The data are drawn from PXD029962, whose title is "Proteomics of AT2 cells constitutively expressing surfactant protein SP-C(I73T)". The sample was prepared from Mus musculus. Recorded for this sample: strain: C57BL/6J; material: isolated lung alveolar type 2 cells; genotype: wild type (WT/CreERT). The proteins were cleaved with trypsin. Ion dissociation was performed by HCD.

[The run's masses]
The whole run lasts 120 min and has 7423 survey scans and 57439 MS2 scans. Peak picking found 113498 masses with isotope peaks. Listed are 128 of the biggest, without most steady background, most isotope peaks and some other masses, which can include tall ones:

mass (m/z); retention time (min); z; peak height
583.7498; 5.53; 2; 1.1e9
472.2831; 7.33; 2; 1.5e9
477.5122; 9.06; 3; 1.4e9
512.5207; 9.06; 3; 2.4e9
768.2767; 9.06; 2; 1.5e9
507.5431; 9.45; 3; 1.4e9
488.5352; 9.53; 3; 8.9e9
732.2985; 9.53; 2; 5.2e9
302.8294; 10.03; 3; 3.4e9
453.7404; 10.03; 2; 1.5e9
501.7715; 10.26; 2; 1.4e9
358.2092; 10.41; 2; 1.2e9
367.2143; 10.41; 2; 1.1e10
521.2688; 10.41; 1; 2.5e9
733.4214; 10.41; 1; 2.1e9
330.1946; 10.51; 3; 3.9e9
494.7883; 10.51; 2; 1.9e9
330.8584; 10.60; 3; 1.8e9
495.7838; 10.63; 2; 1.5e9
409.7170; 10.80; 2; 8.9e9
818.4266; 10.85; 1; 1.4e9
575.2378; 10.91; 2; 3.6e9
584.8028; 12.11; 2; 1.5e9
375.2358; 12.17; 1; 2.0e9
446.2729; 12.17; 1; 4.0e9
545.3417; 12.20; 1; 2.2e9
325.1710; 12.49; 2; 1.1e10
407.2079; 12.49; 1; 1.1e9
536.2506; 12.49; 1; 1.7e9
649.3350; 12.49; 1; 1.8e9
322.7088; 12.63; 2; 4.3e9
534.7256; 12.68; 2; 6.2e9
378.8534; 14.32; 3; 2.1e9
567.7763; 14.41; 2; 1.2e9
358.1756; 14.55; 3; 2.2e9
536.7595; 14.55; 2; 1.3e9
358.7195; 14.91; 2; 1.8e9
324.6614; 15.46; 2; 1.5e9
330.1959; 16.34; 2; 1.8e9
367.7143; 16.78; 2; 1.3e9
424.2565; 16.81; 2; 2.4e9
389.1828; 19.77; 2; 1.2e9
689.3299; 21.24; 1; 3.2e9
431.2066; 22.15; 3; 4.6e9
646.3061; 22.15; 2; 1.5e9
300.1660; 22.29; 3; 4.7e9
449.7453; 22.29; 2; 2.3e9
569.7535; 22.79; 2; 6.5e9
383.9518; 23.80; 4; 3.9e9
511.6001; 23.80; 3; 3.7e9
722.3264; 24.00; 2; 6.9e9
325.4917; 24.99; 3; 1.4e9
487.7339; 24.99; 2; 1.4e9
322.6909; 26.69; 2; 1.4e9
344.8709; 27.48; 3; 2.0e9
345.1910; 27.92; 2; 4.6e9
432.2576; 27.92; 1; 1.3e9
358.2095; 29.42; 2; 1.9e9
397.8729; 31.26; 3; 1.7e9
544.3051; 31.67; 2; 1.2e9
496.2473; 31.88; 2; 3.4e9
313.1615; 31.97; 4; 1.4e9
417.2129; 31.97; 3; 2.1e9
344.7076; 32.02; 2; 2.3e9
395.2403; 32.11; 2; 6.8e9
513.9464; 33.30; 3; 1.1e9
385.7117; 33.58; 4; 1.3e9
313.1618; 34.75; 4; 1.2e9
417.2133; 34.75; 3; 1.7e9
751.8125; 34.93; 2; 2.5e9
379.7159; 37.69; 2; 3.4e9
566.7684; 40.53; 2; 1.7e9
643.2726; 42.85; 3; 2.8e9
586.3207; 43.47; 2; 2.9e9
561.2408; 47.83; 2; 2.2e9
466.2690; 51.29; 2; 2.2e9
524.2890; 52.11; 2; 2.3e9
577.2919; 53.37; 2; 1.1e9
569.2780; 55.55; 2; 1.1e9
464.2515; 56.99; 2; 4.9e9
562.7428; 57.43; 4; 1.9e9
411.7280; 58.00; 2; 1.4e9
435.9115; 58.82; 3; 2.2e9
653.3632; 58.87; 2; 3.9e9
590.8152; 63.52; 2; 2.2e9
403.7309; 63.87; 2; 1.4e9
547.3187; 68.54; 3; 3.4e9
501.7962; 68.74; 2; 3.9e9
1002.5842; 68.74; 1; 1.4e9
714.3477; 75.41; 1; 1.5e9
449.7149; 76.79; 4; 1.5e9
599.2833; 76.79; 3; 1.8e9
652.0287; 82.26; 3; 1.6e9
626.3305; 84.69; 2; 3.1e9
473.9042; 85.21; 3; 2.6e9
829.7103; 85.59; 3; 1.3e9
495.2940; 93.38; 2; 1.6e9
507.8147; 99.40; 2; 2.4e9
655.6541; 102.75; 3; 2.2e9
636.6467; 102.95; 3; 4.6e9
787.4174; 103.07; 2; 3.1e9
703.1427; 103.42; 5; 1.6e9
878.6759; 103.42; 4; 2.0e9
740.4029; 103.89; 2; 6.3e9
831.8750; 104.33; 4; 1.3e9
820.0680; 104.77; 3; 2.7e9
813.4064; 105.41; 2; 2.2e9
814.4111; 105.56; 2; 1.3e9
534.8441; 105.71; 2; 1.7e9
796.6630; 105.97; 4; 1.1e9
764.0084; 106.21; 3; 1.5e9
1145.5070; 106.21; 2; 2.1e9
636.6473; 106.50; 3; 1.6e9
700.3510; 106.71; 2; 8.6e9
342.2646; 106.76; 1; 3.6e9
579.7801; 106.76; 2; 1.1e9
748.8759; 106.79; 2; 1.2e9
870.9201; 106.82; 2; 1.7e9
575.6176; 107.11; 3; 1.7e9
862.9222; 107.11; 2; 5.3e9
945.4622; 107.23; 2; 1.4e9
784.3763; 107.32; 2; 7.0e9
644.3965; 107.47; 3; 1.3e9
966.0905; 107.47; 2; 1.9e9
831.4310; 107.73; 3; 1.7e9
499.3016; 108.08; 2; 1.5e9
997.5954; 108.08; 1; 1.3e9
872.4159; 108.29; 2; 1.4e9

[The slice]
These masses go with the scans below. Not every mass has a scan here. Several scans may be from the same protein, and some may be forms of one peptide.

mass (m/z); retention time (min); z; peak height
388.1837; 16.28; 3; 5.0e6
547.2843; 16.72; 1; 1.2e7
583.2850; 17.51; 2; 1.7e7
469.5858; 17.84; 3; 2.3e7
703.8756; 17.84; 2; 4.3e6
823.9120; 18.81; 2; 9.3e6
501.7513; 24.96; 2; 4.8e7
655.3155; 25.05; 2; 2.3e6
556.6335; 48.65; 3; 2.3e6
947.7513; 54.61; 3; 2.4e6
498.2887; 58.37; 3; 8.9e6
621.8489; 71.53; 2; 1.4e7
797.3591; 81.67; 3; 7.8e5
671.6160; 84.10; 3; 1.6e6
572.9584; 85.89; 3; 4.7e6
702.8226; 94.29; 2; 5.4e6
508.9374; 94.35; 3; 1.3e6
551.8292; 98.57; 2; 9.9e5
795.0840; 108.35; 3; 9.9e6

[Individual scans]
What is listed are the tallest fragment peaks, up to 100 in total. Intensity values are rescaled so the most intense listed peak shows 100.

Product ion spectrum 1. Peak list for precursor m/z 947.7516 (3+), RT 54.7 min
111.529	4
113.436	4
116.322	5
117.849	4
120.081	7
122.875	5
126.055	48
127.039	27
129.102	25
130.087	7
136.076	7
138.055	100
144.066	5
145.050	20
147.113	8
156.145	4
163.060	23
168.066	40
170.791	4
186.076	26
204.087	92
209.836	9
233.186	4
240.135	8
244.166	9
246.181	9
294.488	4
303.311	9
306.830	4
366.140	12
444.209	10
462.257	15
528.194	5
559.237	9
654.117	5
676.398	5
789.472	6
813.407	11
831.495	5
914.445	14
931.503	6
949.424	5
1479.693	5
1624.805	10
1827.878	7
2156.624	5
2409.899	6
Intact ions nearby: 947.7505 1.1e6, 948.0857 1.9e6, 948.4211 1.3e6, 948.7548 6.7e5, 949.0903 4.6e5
Interpreted peaks: y1 +K (147.113), y2 +V (246.181), y4 +SE (462.257), y7 +LTI (789.472), b4 (444.209), b5 +D (559.237), b8 +YNL (949.424), y1-18 (129.102), y1-17 (130.087), y13-17 (1479.693), b2-18 (240.135), HexNAc fragment (138.055), HexNAc fragment (144.066), HexNAc-2H2O (168.066), HexNAc-H2O (186.076), HexNAc (204.087), HexHexNAc (366.140), Hex2HexNAc (528.194), Y1(2+) (914.445), Y0 (1624.805), Y1 (1827.878), immonium Y (136.076)
ID: KEADDYN[+1216.4229]LTISEVK
Estimated confidence: 90%
Protein: Mucin-1 (Muc1, Q02496)

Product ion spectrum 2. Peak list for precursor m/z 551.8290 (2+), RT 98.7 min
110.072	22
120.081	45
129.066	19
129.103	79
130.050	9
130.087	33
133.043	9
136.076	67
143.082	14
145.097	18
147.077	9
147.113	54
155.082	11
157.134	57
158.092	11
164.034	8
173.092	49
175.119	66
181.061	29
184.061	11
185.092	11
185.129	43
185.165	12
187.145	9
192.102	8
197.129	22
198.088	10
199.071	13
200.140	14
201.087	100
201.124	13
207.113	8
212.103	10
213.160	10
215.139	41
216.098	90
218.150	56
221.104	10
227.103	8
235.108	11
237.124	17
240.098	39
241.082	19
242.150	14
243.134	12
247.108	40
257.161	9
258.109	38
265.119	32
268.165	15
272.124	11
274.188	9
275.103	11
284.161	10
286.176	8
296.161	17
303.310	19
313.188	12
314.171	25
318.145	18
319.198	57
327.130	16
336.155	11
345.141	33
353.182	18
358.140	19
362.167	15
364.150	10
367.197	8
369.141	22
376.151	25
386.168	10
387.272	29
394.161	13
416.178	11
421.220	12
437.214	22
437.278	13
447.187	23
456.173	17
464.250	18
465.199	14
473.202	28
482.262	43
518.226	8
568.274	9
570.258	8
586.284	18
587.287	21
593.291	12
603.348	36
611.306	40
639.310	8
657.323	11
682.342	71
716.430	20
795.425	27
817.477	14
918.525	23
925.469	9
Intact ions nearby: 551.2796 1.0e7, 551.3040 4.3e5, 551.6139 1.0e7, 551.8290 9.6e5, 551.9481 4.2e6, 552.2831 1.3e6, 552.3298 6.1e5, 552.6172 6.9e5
Interpreted peaks: y1 +R (175.119), y2 +V (274.188), y3 +L (387.272), y5 +TD (603.348), y6 +I (716.430), y7 +T (817.477), y8 +T (918.525), b2 +AL (185.129), b3 +T (286.176), y1-17 (158.092), y2-17 (257.161), b3-18 (268.165), a2 (157.134)
ID: ALTTITDLVR
Estimated confidence: 90%
Protein: Sphingomyelin phosphodiesterase (Smpd1, Q04519)

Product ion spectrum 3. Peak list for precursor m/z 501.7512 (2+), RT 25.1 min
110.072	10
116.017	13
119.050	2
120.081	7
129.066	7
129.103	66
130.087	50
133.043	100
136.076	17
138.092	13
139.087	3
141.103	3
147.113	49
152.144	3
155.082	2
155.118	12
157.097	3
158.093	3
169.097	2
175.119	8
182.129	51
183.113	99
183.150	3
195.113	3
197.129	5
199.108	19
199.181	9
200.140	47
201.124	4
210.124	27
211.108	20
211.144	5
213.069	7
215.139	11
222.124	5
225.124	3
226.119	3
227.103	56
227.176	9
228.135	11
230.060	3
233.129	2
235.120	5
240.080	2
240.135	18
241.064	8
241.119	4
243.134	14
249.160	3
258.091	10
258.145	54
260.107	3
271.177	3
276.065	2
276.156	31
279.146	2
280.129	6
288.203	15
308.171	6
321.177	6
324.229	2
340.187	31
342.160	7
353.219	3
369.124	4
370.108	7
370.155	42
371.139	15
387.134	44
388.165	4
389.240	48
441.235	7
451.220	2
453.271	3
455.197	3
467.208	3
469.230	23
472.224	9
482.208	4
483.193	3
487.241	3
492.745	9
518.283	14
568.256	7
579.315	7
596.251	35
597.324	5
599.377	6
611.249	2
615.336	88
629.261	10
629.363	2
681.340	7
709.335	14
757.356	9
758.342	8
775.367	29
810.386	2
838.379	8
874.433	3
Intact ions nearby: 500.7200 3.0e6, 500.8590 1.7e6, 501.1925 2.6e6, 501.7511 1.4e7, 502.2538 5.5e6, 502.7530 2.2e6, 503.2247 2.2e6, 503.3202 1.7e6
Interpreted peaks: y1 +K (147.113), y2 +E (276.156), y3 +L (389.240), y4 +E (518.283), y5 +P (615.336), y5(2+) (308.171), y6 +C[+57.0215] (775.367), y7 +V (874.433), b2 +QV (228.135), b3 +C[+57.0215] (388.165), y1-18 (129.103), y1-17 (130.087), y2-18 (258.145), y5-18 (597.324), y6-18 (757.356), y6-17 (758.342), b2-18 (210.124), b2-17 (211.108), b3-18 (370.155), b3-17 (371.139), b4-18 (467.208), b5-18 (596.251), b6-18 (709.335), b7-18 (838.379), a2 (200.140), p-18(2+) (492.745), internal PE-28 (199.108), internal EL-28 (215.139), internal EL-18 (225.124), internal PE (227.103), internal EL (243.134), internal C[+57.0215]P (258.091), internal VC[+57.0215] (260.107), internal PEL (340.187), internal C[+57.0215]PE-18 (369.124), internal C[+57.0215]PE (387.134), internal PELE (469.230), immonium C(cam) (133.043)
ID: QVC[+57.0215]PELEK
Estimated confidence: 99%
Protein: Medium-chain acyl-CoA ligase ACSF2, mitochondrial (Acsf2, Q8VCW8)

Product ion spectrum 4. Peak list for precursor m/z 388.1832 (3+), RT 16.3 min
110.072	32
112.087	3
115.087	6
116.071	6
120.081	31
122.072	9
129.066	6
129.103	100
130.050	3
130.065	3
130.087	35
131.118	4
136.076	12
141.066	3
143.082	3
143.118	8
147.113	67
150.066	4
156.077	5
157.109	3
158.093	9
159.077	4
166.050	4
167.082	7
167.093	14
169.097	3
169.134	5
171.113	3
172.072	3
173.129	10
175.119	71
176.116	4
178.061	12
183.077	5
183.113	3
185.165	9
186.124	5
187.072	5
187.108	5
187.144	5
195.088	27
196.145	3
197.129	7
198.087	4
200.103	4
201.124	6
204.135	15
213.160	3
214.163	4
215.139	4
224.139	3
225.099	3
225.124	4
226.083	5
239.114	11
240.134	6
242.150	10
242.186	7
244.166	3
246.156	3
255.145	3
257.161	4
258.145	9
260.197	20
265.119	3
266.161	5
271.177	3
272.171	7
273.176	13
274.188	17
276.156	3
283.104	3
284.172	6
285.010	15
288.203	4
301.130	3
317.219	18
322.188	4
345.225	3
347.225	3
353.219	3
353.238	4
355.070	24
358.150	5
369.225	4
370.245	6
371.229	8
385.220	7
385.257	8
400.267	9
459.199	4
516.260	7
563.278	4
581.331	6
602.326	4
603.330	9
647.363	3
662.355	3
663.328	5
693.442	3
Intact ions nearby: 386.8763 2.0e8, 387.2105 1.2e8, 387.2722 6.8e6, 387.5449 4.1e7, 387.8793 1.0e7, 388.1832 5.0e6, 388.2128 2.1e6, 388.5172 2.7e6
Interpreted peaks: -
ID: no reliable match

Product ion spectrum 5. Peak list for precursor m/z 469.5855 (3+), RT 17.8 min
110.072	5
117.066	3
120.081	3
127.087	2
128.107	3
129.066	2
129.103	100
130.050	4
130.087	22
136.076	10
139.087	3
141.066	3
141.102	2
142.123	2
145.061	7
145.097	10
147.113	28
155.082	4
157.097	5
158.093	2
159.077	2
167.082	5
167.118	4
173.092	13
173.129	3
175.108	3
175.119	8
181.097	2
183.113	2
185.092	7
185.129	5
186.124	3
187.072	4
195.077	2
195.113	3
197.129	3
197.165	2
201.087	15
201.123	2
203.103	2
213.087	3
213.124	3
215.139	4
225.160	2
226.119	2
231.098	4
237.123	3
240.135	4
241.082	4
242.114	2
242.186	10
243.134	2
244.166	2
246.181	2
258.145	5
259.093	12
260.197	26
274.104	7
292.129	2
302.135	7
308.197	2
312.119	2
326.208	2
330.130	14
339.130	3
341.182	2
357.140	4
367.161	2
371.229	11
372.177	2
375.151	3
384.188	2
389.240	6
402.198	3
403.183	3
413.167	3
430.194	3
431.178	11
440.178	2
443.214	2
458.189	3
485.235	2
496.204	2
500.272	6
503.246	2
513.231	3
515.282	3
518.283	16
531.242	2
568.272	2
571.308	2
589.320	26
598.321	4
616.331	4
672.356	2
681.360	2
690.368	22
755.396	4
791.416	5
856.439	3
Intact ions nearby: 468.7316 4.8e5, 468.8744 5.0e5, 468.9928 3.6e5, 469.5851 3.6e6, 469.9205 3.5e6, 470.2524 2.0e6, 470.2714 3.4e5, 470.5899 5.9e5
Interpreted peaks: y1 +K (147.113), y2 +I (260.197), y3 +E (389.240), y4 +E (518.283), y5 +A (589.320), y6 +T (690.368), y7 +T (791.416), b2 +LK (242.186), b5 +SGE (515.282), b5(2+) (258.145), b6 +T (616.331), y1-18 (129.103), y1-17 (130.087), y3-18 (371.229), y4-18 (500.272), y5-18 (571.308), y6-18 (672.356), b2-17 (225.160), b6-18 (598.321), internal SGE (274.104), internal TAE (302.135), internal AEE-18 (312.119), internal AEE (330.130), internal EEI (372.177), internal SGET (375.151), internal KSGE (402.198), internal TTAE (403.183), internal TAEE (431.178), internal AEEI (443.214)
ID: LKSGETTTAEEIK
Estimated confidence: 99%
Protein: Medium-chain acyl-CoA ligase ACSF2, mitochondrial (Acsf2, Q8VCW8)

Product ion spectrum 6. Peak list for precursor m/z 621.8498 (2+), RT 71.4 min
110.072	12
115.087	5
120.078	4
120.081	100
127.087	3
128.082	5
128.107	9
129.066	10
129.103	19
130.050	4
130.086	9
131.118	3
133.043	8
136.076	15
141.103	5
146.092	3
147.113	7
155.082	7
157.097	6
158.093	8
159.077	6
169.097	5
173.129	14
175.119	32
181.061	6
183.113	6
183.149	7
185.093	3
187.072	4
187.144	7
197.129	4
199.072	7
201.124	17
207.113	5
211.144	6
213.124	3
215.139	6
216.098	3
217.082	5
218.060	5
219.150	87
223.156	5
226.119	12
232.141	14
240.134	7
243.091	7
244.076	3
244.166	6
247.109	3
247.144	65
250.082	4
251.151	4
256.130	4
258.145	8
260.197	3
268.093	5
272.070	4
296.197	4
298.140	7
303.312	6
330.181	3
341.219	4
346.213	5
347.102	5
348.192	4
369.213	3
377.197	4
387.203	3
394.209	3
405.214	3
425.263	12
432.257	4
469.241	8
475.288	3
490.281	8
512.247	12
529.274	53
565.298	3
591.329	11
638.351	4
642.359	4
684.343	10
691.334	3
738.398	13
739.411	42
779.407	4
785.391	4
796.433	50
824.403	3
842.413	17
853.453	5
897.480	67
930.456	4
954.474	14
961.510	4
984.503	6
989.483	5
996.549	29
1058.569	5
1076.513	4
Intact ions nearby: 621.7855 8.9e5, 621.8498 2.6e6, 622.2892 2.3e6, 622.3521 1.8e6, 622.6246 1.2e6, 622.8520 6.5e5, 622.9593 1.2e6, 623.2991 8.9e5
Interpreted peaks: y1 +R (175.119), y2 +G (232.141), y5 +PAE (529.274), y6 +L (642.359), y7 +P (739.411), y8 +G (796.433), y9 +T (897.480), y10 +V (996.549), b2 +VF (247.144), b3 +V (346.213), y1-17 (158.093), y5-17 (512.247), y8-17 (779.407), a2 (219.150), internal GP-28 (127.087), internal PA-28 (141.103), internal GP (155.082), internal TG (159.077), internal PA (169.097), internal VT-28 (173.129), internal VT-18 (183.113), internal PL-28 (183.149), internal EG (187.072), internal VT (201.124), internal PL (211.144), internal VTG-18 (240.134), internal TGP (256.130), internal VTG (258.145), internal PAE (298.140), internal FVT-18 (330.181), internal FVT (348.192), internal TGPL (369.213), internal FVTG (405.214), internal PLPAEG (565.298), immonium F (120.081)
ID: VFVTGPLPAEGR
Estimated confidence: 99%
Protein: Glyoxylate reductase/hydroxypyruvate reductase (Grhpr, Q91Z53)

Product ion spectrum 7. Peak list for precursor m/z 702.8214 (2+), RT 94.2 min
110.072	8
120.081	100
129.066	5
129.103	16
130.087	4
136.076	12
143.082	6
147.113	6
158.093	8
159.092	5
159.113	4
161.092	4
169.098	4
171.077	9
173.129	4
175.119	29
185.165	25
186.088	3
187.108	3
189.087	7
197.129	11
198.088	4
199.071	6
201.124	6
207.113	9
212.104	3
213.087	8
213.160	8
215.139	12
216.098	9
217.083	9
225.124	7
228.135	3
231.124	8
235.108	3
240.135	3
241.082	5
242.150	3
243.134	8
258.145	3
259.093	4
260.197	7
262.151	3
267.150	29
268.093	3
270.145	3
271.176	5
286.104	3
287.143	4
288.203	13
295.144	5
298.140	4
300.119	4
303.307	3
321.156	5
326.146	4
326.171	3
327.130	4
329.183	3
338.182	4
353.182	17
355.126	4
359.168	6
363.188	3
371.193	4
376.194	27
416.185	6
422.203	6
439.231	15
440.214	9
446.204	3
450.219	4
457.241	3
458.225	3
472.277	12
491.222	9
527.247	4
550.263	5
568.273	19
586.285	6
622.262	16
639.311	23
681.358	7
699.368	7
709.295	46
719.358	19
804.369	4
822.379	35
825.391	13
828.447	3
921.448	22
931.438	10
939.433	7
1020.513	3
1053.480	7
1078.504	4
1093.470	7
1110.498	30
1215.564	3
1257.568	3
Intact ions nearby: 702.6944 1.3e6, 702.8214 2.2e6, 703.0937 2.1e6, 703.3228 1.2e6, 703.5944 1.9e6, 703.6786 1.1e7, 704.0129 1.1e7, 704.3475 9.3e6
Interpreted peaks: y1 +R (175.119), y2 +Y (338.182), y3 +T (439.231), y4 +E (568.273), y5 +A (639.311), y6 +W (825.391), y7 +N (939.433), y8 +N (1053.480), y8(2+) (527.247), y9 +G (1110.498), y10 +F (1257.568), b2 +FF (295.144), y1-17 (158.093), y2-17 (321.156), y3-17 (422.203), y4-18 (550.263), y9-17 (1093.470), a2 (267.150), immonium F (120.081), immonium Y (136.076), immonium W (159.092)
ID: FFGNNWAETYR
Estimated confidence: 99%
Protein: Aflatoxin B1 aldehyde reductase member 2 (Akr7a2, Q8CG76)

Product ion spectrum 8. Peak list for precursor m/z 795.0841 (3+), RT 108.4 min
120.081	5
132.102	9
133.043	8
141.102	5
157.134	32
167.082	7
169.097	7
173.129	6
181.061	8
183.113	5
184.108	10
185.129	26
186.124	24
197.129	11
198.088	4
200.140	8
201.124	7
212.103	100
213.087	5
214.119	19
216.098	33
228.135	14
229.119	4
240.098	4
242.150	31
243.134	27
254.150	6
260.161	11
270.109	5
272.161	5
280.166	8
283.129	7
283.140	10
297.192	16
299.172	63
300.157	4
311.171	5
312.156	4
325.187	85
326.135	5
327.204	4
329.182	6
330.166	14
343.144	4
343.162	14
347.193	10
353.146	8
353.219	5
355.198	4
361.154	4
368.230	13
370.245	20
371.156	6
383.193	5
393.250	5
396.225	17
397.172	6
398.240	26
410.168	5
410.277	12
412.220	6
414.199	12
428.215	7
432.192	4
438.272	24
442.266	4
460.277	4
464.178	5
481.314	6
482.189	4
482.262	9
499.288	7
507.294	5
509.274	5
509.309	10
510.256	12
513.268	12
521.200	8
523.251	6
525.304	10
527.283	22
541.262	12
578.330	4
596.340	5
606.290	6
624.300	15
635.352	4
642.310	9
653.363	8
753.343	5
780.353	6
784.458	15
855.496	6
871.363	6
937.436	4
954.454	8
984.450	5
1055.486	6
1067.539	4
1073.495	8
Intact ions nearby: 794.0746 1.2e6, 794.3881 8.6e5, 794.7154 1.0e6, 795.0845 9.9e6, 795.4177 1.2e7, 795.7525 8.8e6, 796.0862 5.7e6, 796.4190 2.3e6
Interpreted peaks: y1 +L (132.102), y2 +Q (260.161), y3 +S (347.193), y4 +L (460.277), y7 +PNI (784.458), y8 +A (855.496), b2 +AL (185.129), b3 +N (299.172), b4 +V (398.240), b5 +E (527.283), b10 (954.454), b11 +L (1067.539), y2-18 (242.150), y2-17 (243.134), y3-18 (329.182), y3-17 (330.166), y4-18 (442.266), b5-18 (509.274), b5-17 (510.256), b10-17 (937.436), a2 (157.134), a4 (370.245), a5 (499.288), internal GTG-18 (198.088), internal GTG (216.098), internal TGL-18 (254.150), internal PDG (270.109), internal TGL (272.161), internal APN (283.140), internal PNI (325.187), internal LNV (327.204), internal C[+57.0215]SL-18 (343.144), internal NVE (343.162), internal C[+57.0215]SL (361.154), internal PDGT (371.156), internal LAPN (396.225), internal GLTC[+57.0215] (432.192), internal PNIL (438.272), internal PNILS (525.304), internal PDGTGL (541.262), internal PNILSQ (653.363), immonium C(cam) (133.043)
ID: ALNVEPDGTGLTC[+57.0215]SLAPNILSQL
Estimated confidence: 98%
Protein: Peroxiredoxin-5, mitochondrial (Prdx5, P99029)

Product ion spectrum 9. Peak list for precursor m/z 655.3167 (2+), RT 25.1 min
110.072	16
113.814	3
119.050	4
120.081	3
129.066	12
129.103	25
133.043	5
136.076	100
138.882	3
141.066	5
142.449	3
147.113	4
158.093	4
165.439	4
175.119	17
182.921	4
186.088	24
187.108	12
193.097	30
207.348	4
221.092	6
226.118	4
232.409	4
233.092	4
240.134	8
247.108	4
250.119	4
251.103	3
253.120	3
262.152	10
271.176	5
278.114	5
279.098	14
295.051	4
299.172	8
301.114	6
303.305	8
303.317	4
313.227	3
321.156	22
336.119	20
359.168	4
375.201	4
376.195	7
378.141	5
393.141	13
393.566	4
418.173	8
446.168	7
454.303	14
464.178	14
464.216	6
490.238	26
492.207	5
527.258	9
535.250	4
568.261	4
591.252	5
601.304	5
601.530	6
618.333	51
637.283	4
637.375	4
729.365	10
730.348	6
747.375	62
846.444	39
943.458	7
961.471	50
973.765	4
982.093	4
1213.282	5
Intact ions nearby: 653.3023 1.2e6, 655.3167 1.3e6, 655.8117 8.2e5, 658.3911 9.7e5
Interpreted peaks: -
ID: no reliable match

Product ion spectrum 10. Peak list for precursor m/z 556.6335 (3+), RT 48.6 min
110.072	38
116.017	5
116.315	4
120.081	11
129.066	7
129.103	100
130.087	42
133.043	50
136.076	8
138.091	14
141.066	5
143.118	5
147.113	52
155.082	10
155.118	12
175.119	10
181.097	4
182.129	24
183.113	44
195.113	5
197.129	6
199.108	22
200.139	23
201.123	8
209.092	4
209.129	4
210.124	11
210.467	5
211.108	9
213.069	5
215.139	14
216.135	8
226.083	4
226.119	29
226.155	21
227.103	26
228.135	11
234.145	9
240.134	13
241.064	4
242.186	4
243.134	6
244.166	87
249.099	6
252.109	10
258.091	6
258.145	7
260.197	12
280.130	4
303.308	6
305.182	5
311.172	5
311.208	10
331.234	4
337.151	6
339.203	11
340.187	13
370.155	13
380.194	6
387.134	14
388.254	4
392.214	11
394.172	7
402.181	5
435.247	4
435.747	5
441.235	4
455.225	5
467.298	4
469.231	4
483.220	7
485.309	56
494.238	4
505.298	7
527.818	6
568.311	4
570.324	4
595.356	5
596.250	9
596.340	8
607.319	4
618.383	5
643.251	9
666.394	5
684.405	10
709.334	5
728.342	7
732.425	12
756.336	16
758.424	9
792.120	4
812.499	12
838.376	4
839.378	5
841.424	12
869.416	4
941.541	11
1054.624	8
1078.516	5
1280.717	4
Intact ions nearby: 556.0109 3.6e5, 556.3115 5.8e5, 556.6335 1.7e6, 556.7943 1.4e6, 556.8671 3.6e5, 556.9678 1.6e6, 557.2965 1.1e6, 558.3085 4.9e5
Compared with scan 3, this peptide measures about 665.39 Da heavier. The peaks in common include that scan's b2 and y1. Shifted by that mass: scan 3's y2 to 941.541 (y9 here), y3 to 1054.624 (y10 here), y5 to 1280.717 (y12 here).
Interpreted peaks: y1 +K (147.113), y2 +L (260.197), y3 +A (331.234), y4 +G (388.254), y5 +P (485.309), y7 +AQ (684.405), y8 +K (812.499), y9 +E (941.541), y10 +L (1054.624), y10(2+) (527.818), y12 +PE (1280.717), b2 +QV (228.135), y1-18 (129.103), y1-17 (130.087), y2-18 (242.186), y6-17 (596.340), b2-18 (210.124), b2-17 (211.108), b3-18 (370.155), b5-18 (596.250), b6-18 (709.334), b7-18 (838.376), a2 (200.139), internal PGA (226.119), internal PGAL (339.203), internal PEL (340.187), internal C[+57.0215]PE (387.134), internal PELE (469.231), immonium C(cam) (133.043)
ID: QVC[+57.0215]PELEKAQPGALK
Estimated confidence: 99%
Protein: Medium-chain acyl-CoA ligase ACSF2, mitochondrial (Acsf2, Q8VCW8)

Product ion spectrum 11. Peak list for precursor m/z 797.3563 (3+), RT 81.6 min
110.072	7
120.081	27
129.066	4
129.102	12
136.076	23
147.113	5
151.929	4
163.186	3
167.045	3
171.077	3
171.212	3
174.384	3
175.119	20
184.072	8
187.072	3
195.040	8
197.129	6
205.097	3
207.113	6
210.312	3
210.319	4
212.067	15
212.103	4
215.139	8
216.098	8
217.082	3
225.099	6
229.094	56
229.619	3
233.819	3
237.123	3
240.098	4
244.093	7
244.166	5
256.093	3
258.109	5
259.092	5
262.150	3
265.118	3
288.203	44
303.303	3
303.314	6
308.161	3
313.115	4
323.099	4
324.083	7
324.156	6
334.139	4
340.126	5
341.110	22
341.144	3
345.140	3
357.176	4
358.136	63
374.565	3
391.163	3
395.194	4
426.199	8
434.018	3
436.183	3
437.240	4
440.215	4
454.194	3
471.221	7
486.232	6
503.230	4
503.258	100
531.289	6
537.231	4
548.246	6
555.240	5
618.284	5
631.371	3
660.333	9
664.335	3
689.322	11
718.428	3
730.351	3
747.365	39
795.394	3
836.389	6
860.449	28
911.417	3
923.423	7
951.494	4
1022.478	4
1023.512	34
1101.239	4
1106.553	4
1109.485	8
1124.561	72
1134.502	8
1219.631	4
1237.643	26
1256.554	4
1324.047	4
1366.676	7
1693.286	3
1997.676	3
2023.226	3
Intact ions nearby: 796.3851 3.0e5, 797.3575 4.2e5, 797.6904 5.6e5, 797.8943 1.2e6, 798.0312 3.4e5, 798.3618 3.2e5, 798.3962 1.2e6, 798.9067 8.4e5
Interpreted peaks: y1 +R (175.119), y2 +S (262.150), y5 +PGS (503.258), y6 +D (618.284), y7 +A (689.322), y8 +F (836.389), y9 +S (923.423), y11 +GE (1109.485), y11(2+) (555.240), y12 +F (1256.554), b2 +HS (225.099), b5 +PPE (548.246), b9(2+) (503.230), b10 +E (1134.502), y5-17 (486.232), b7-18 (730.351), internal PPE (324.156), internal EFG (334.139), internal ADPG (341.144), internal SQE (345.140), internal PPEL (437.240), immonium H (110.072), immonium F (120.081)
ID: HSPPELSQEEFGESFADPGSSR
Estimated confidence: 99%
Protein: Protein transport protein Sec16A (Sec16a, E9QAT4)
Likely interfering peptide: NNEITYLSEQDLR, 2+, precursor 797.89. Ions: b2 (229.094), y2 (288.203), b3 (358.136), b4 (471.221), y4 (531.289), y5 (660.333), y6 (747.365), y7 (860.449), y8 (1023.512), y9 (1124.561), y10 (1237.643), y11 (1366.676)

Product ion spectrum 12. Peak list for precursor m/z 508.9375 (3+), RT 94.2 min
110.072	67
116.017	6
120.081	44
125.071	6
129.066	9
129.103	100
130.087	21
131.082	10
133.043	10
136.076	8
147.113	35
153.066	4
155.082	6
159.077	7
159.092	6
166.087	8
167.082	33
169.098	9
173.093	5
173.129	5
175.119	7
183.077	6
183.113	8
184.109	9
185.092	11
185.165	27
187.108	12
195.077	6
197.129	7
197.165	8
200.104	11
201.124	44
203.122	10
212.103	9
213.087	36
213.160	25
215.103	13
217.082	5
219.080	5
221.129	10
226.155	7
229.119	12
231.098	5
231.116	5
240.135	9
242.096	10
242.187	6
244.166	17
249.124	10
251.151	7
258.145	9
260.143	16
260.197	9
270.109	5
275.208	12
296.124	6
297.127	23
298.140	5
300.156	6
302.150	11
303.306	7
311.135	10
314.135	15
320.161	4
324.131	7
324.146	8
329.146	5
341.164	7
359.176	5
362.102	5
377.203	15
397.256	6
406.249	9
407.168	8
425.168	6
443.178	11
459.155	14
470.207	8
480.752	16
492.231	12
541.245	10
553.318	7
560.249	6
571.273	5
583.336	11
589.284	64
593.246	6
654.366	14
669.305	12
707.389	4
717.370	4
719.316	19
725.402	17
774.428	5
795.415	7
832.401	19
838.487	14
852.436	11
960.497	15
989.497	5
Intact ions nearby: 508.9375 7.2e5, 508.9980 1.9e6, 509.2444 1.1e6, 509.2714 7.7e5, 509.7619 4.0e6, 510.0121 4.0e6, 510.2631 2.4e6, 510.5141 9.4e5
Interpreted peaks: y1 +K (147.113), y2 +K (275.208), y3 +M (406.249), y4 +F (553.318), y5 +T (654.366), y6 +A (725.402), y7 +L (838.487), b3 +QMV (359.176), y1-18 (129.103), y1-17 (130.087), y6-18 (707.389), b2-18 (242.096), b3-18 (341.164), b4-18 (470.207), b5-18 (541.245), b6-18 (669.305), immonium F (120.081)
ID: QMVEAQLATFMKK
Estimated confidence: 99%
Protein: Protein S100-A9 (S100a9, P31725)

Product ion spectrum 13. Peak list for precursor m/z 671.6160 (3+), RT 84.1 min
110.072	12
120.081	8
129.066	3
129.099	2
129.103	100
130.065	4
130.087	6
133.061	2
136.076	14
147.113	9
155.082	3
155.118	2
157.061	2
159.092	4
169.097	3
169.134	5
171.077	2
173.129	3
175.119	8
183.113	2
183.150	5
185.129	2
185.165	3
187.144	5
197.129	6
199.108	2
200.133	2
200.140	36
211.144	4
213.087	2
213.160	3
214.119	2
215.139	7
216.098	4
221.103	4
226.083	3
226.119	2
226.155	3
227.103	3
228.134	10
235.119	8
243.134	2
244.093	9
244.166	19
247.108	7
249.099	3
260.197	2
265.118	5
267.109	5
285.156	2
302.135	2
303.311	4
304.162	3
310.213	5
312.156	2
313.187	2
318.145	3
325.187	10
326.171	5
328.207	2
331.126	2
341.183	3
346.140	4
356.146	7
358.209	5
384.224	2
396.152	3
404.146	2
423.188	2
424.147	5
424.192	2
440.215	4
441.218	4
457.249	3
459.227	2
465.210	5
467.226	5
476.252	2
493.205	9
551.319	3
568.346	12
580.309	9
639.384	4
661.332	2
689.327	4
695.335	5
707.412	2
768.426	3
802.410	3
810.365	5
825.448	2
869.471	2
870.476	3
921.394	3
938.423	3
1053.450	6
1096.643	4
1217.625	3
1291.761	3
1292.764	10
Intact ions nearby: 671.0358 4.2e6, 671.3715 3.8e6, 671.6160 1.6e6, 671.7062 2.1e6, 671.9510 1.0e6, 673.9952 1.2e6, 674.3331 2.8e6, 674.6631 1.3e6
Interpreted peaks: y1 +R (175.119), y2 +E (304.162), y3 +Y (467.226), y4 +L (580.309), y5 +D (695.335), y6 +D (810.365), y7 +Q (938.423), y8 +D (1053.450), y7-17 (921.394), immonium Y (136.076), immonium W (159.092)
ID: WNGNEDMIDQDDLYER
Estimated confidence: 90%
Protein: Prenylcysteine oxidase 1 (Pcyox1, Q9CQF9)

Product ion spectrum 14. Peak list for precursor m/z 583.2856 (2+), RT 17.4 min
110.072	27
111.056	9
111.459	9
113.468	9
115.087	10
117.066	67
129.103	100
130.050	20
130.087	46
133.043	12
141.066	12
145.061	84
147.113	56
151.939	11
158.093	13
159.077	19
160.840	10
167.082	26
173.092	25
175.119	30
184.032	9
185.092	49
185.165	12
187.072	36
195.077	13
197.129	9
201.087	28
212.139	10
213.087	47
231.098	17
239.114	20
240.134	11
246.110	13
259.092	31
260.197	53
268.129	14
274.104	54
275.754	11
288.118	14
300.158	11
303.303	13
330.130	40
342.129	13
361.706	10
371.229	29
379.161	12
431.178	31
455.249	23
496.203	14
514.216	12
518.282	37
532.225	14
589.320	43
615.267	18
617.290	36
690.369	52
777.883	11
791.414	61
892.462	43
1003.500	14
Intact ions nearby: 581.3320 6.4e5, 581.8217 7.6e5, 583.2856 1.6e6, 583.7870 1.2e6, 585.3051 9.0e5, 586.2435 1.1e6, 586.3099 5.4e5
Compared with scan 5, this peptide measures about 241.18 Da lighter. The peaks in common include that scan's y1, y2, y4, y5, y6 and y7. Moved by the same mass: that scan's b5 to 274.104 (b3 here).
Interpreted peaks: y1 +K (147.113), y2 +I (260.197), y4 +EE (518.282), y5 +A (589.320), y6 +T (690.369), y7 +T (791.414), y8 +T (892.462), b2 +SG (145.061), b3 +E (274.104), y1-18 (129.103), y1-17 (130.087), y3-18 (371.229), y9-18 (1003.500), a2 (117.066), a3 (246.110), internal GE-28 (159.077), internal TA (173.092), internal GE (187.072), internal AE (201.087), internal ET-18 (213.087), internal ET (231.098), internal EE (259.092), internal GET (288.118), internal AEE (330.130), internal TAEE (431.178)
ID: SGETTTAEEIK
Estimated confidence: 99%
Protein: Medium-chain acyl-CoA ligase ACSF2, mitochondrial (Acsf2, Q8VCW8)

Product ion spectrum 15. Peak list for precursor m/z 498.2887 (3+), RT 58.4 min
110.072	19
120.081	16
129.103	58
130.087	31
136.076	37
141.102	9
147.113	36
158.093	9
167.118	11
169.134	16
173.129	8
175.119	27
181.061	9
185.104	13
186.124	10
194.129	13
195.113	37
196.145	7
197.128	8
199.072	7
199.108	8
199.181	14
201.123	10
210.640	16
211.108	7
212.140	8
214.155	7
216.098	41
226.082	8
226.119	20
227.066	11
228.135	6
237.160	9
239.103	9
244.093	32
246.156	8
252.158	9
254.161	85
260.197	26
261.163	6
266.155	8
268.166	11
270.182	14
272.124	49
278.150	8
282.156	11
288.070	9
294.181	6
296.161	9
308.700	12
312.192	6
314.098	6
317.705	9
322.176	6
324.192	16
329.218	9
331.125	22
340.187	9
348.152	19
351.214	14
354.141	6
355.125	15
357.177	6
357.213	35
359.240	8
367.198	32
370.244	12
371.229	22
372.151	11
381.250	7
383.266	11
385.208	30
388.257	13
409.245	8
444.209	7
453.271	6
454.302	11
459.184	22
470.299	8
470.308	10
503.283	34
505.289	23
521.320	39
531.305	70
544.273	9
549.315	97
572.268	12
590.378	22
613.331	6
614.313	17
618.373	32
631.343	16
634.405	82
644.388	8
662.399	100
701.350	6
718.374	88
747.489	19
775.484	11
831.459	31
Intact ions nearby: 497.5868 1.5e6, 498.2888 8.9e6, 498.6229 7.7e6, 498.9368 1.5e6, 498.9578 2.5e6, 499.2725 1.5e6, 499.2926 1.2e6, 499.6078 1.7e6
Interpreted peaks: y1 +K (147.113), y2 +I (260.197), y3 +Q (388.257), y4 +D (503.283), y5 +Q (631.343), y6 +S (718.374), y7 +L (831.459), b2 +PR (254.161), b3 +P (351.214), b5 +PT (549.315), b6 +L (662.399), b7 +L (775.484), y1-18 (129.103), y1-17 (130.087), y3-18 (370.244), y3-17 (371.229), y5-18 (613.331), y5-17 (614.313), y6-17 (701.350), b5-18 (531.305), b5-18(2+) (266.155), b6-18 (644.388), a5 (521.320), a6 (634.405), a7 (747.489), internal PPT-18 (278.150), internal PTL-18 (294.181), internal PPT (296.161), internal PTL (312.192), internal SQD (331.125), internal DQI (357.177), internal QDQ (372.151), internal PPTL (409.245), internal LSQD (444.209), internal SQDQ (459.184)
ID: PRPPTLLSQDQIK
Estimated confidence: 99%
Protein: Eukaryotic translation initiation factor 3 subunit B (Eif3b, Q8JZQ9)

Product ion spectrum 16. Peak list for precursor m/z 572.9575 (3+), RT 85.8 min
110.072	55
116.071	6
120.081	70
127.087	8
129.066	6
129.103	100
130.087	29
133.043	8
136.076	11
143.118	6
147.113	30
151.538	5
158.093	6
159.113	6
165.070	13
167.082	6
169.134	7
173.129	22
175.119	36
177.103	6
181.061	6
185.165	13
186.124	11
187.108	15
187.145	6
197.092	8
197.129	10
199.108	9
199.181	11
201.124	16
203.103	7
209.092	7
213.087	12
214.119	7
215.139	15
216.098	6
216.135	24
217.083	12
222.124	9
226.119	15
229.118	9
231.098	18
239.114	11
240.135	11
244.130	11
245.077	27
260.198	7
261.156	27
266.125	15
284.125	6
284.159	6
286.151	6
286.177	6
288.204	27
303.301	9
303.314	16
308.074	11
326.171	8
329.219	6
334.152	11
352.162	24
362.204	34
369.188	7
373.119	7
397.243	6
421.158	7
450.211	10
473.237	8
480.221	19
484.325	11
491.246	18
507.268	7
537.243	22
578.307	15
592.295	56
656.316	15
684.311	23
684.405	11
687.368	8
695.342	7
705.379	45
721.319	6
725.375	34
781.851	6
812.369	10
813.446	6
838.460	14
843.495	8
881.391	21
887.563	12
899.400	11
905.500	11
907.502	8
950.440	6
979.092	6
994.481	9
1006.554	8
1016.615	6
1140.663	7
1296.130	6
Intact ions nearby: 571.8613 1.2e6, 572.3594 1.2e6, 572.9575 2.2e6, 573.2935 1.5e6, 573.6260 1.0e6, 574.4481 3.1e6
Interpreted peaks: y1 +K (147.113), y2 +N (261.156), y3 +T (362.204), y4 +E (491.246), y5 +T (592.295), y6 +L (705.379), y8 +SL (905.500), b3 +DVH (352.162), b4 +Q (480.221), b5 +G (537.243), b6 +F (684.311), b7 +Q (812.369), b8 +S (899.400), y1-18 (129.103), y1-17 (130.087), y2-17 (244.130), y4-18 (473.237), y6-18 (687.368), b2-18 (197.092), b3-18 (334.152), b8-18 (881.391), b9-18 (994.481), a2 (187.108), a6 (656.316), internal SL-28 (173.129), internal LT-28 (187.145), internal LT-18 (197.129), internal SL (201.124), internal TE-28 (203.103), internal TE-18 (213.087), internal LT (215.139), internal QS (216.098), internal TE (231.098), internal HQ (266.125), immonium H (110.072), immonium F (120.081)
ID: DVHQGFQSLLTETNK
Estimated confidence: 99%
Protein: NK13 (Serpinb6b, O08804)

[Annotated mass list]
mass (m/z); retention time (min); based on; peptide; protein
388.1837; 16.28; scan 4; not assigned; -
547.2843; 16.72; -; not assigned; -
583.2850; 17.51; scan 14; SGETTTAEEIK; Acsf2
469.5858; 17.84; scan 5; LKSGETTTAEEIK; Acsf2
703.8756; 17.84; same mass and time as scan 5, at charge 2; LKSGETTTAEEIK; Acsf2
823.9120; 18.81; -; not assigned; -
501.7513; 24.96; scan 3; QVC[+57.0215]PELEK; Acsf2
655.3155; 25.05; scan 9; not assigned; -
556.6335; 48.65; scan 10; QVC[+57.0215]PELEKAQPGALK; Acsf2
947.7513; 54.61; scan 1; KEADDYN[+1216.4229]LTISEVK; Muc1
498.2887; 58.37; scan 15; PRPPTLLSQDQIK; Eif3b
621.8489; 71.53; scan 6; VFVTGPLPAEGR; Grhpr
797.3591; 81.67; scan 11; HSPPELSQEEFGESFADPGSSR; Sec16a
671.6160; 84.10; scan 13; WNGNEDMIDQDDLYER; Pcyox1
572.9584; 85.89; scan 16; DVHQGFQSLLTETNK; Serpinb6b
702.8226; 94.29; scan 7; FFGNNWAETYR; Akr7a2
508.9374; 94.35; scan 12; QMVEAQLATFMKK; S100a9
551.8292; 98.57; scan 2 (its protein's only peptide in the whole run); ALTTITDLVR; Smpd1 (rests on one peptide)
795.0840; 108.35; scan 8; ALNVEPDGTGLTC[+57.0215]SLAPNILSQL; Prdx5

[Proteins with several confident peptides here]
- Scans 3, 5, 10 and 14: 4 peptides of Medium-chain acyl-CoA ligase ACSF2, mitochondrial (Acsf2, Q8VCW8). These scans cover residues 192-206 and 558-570 of its 615 residues.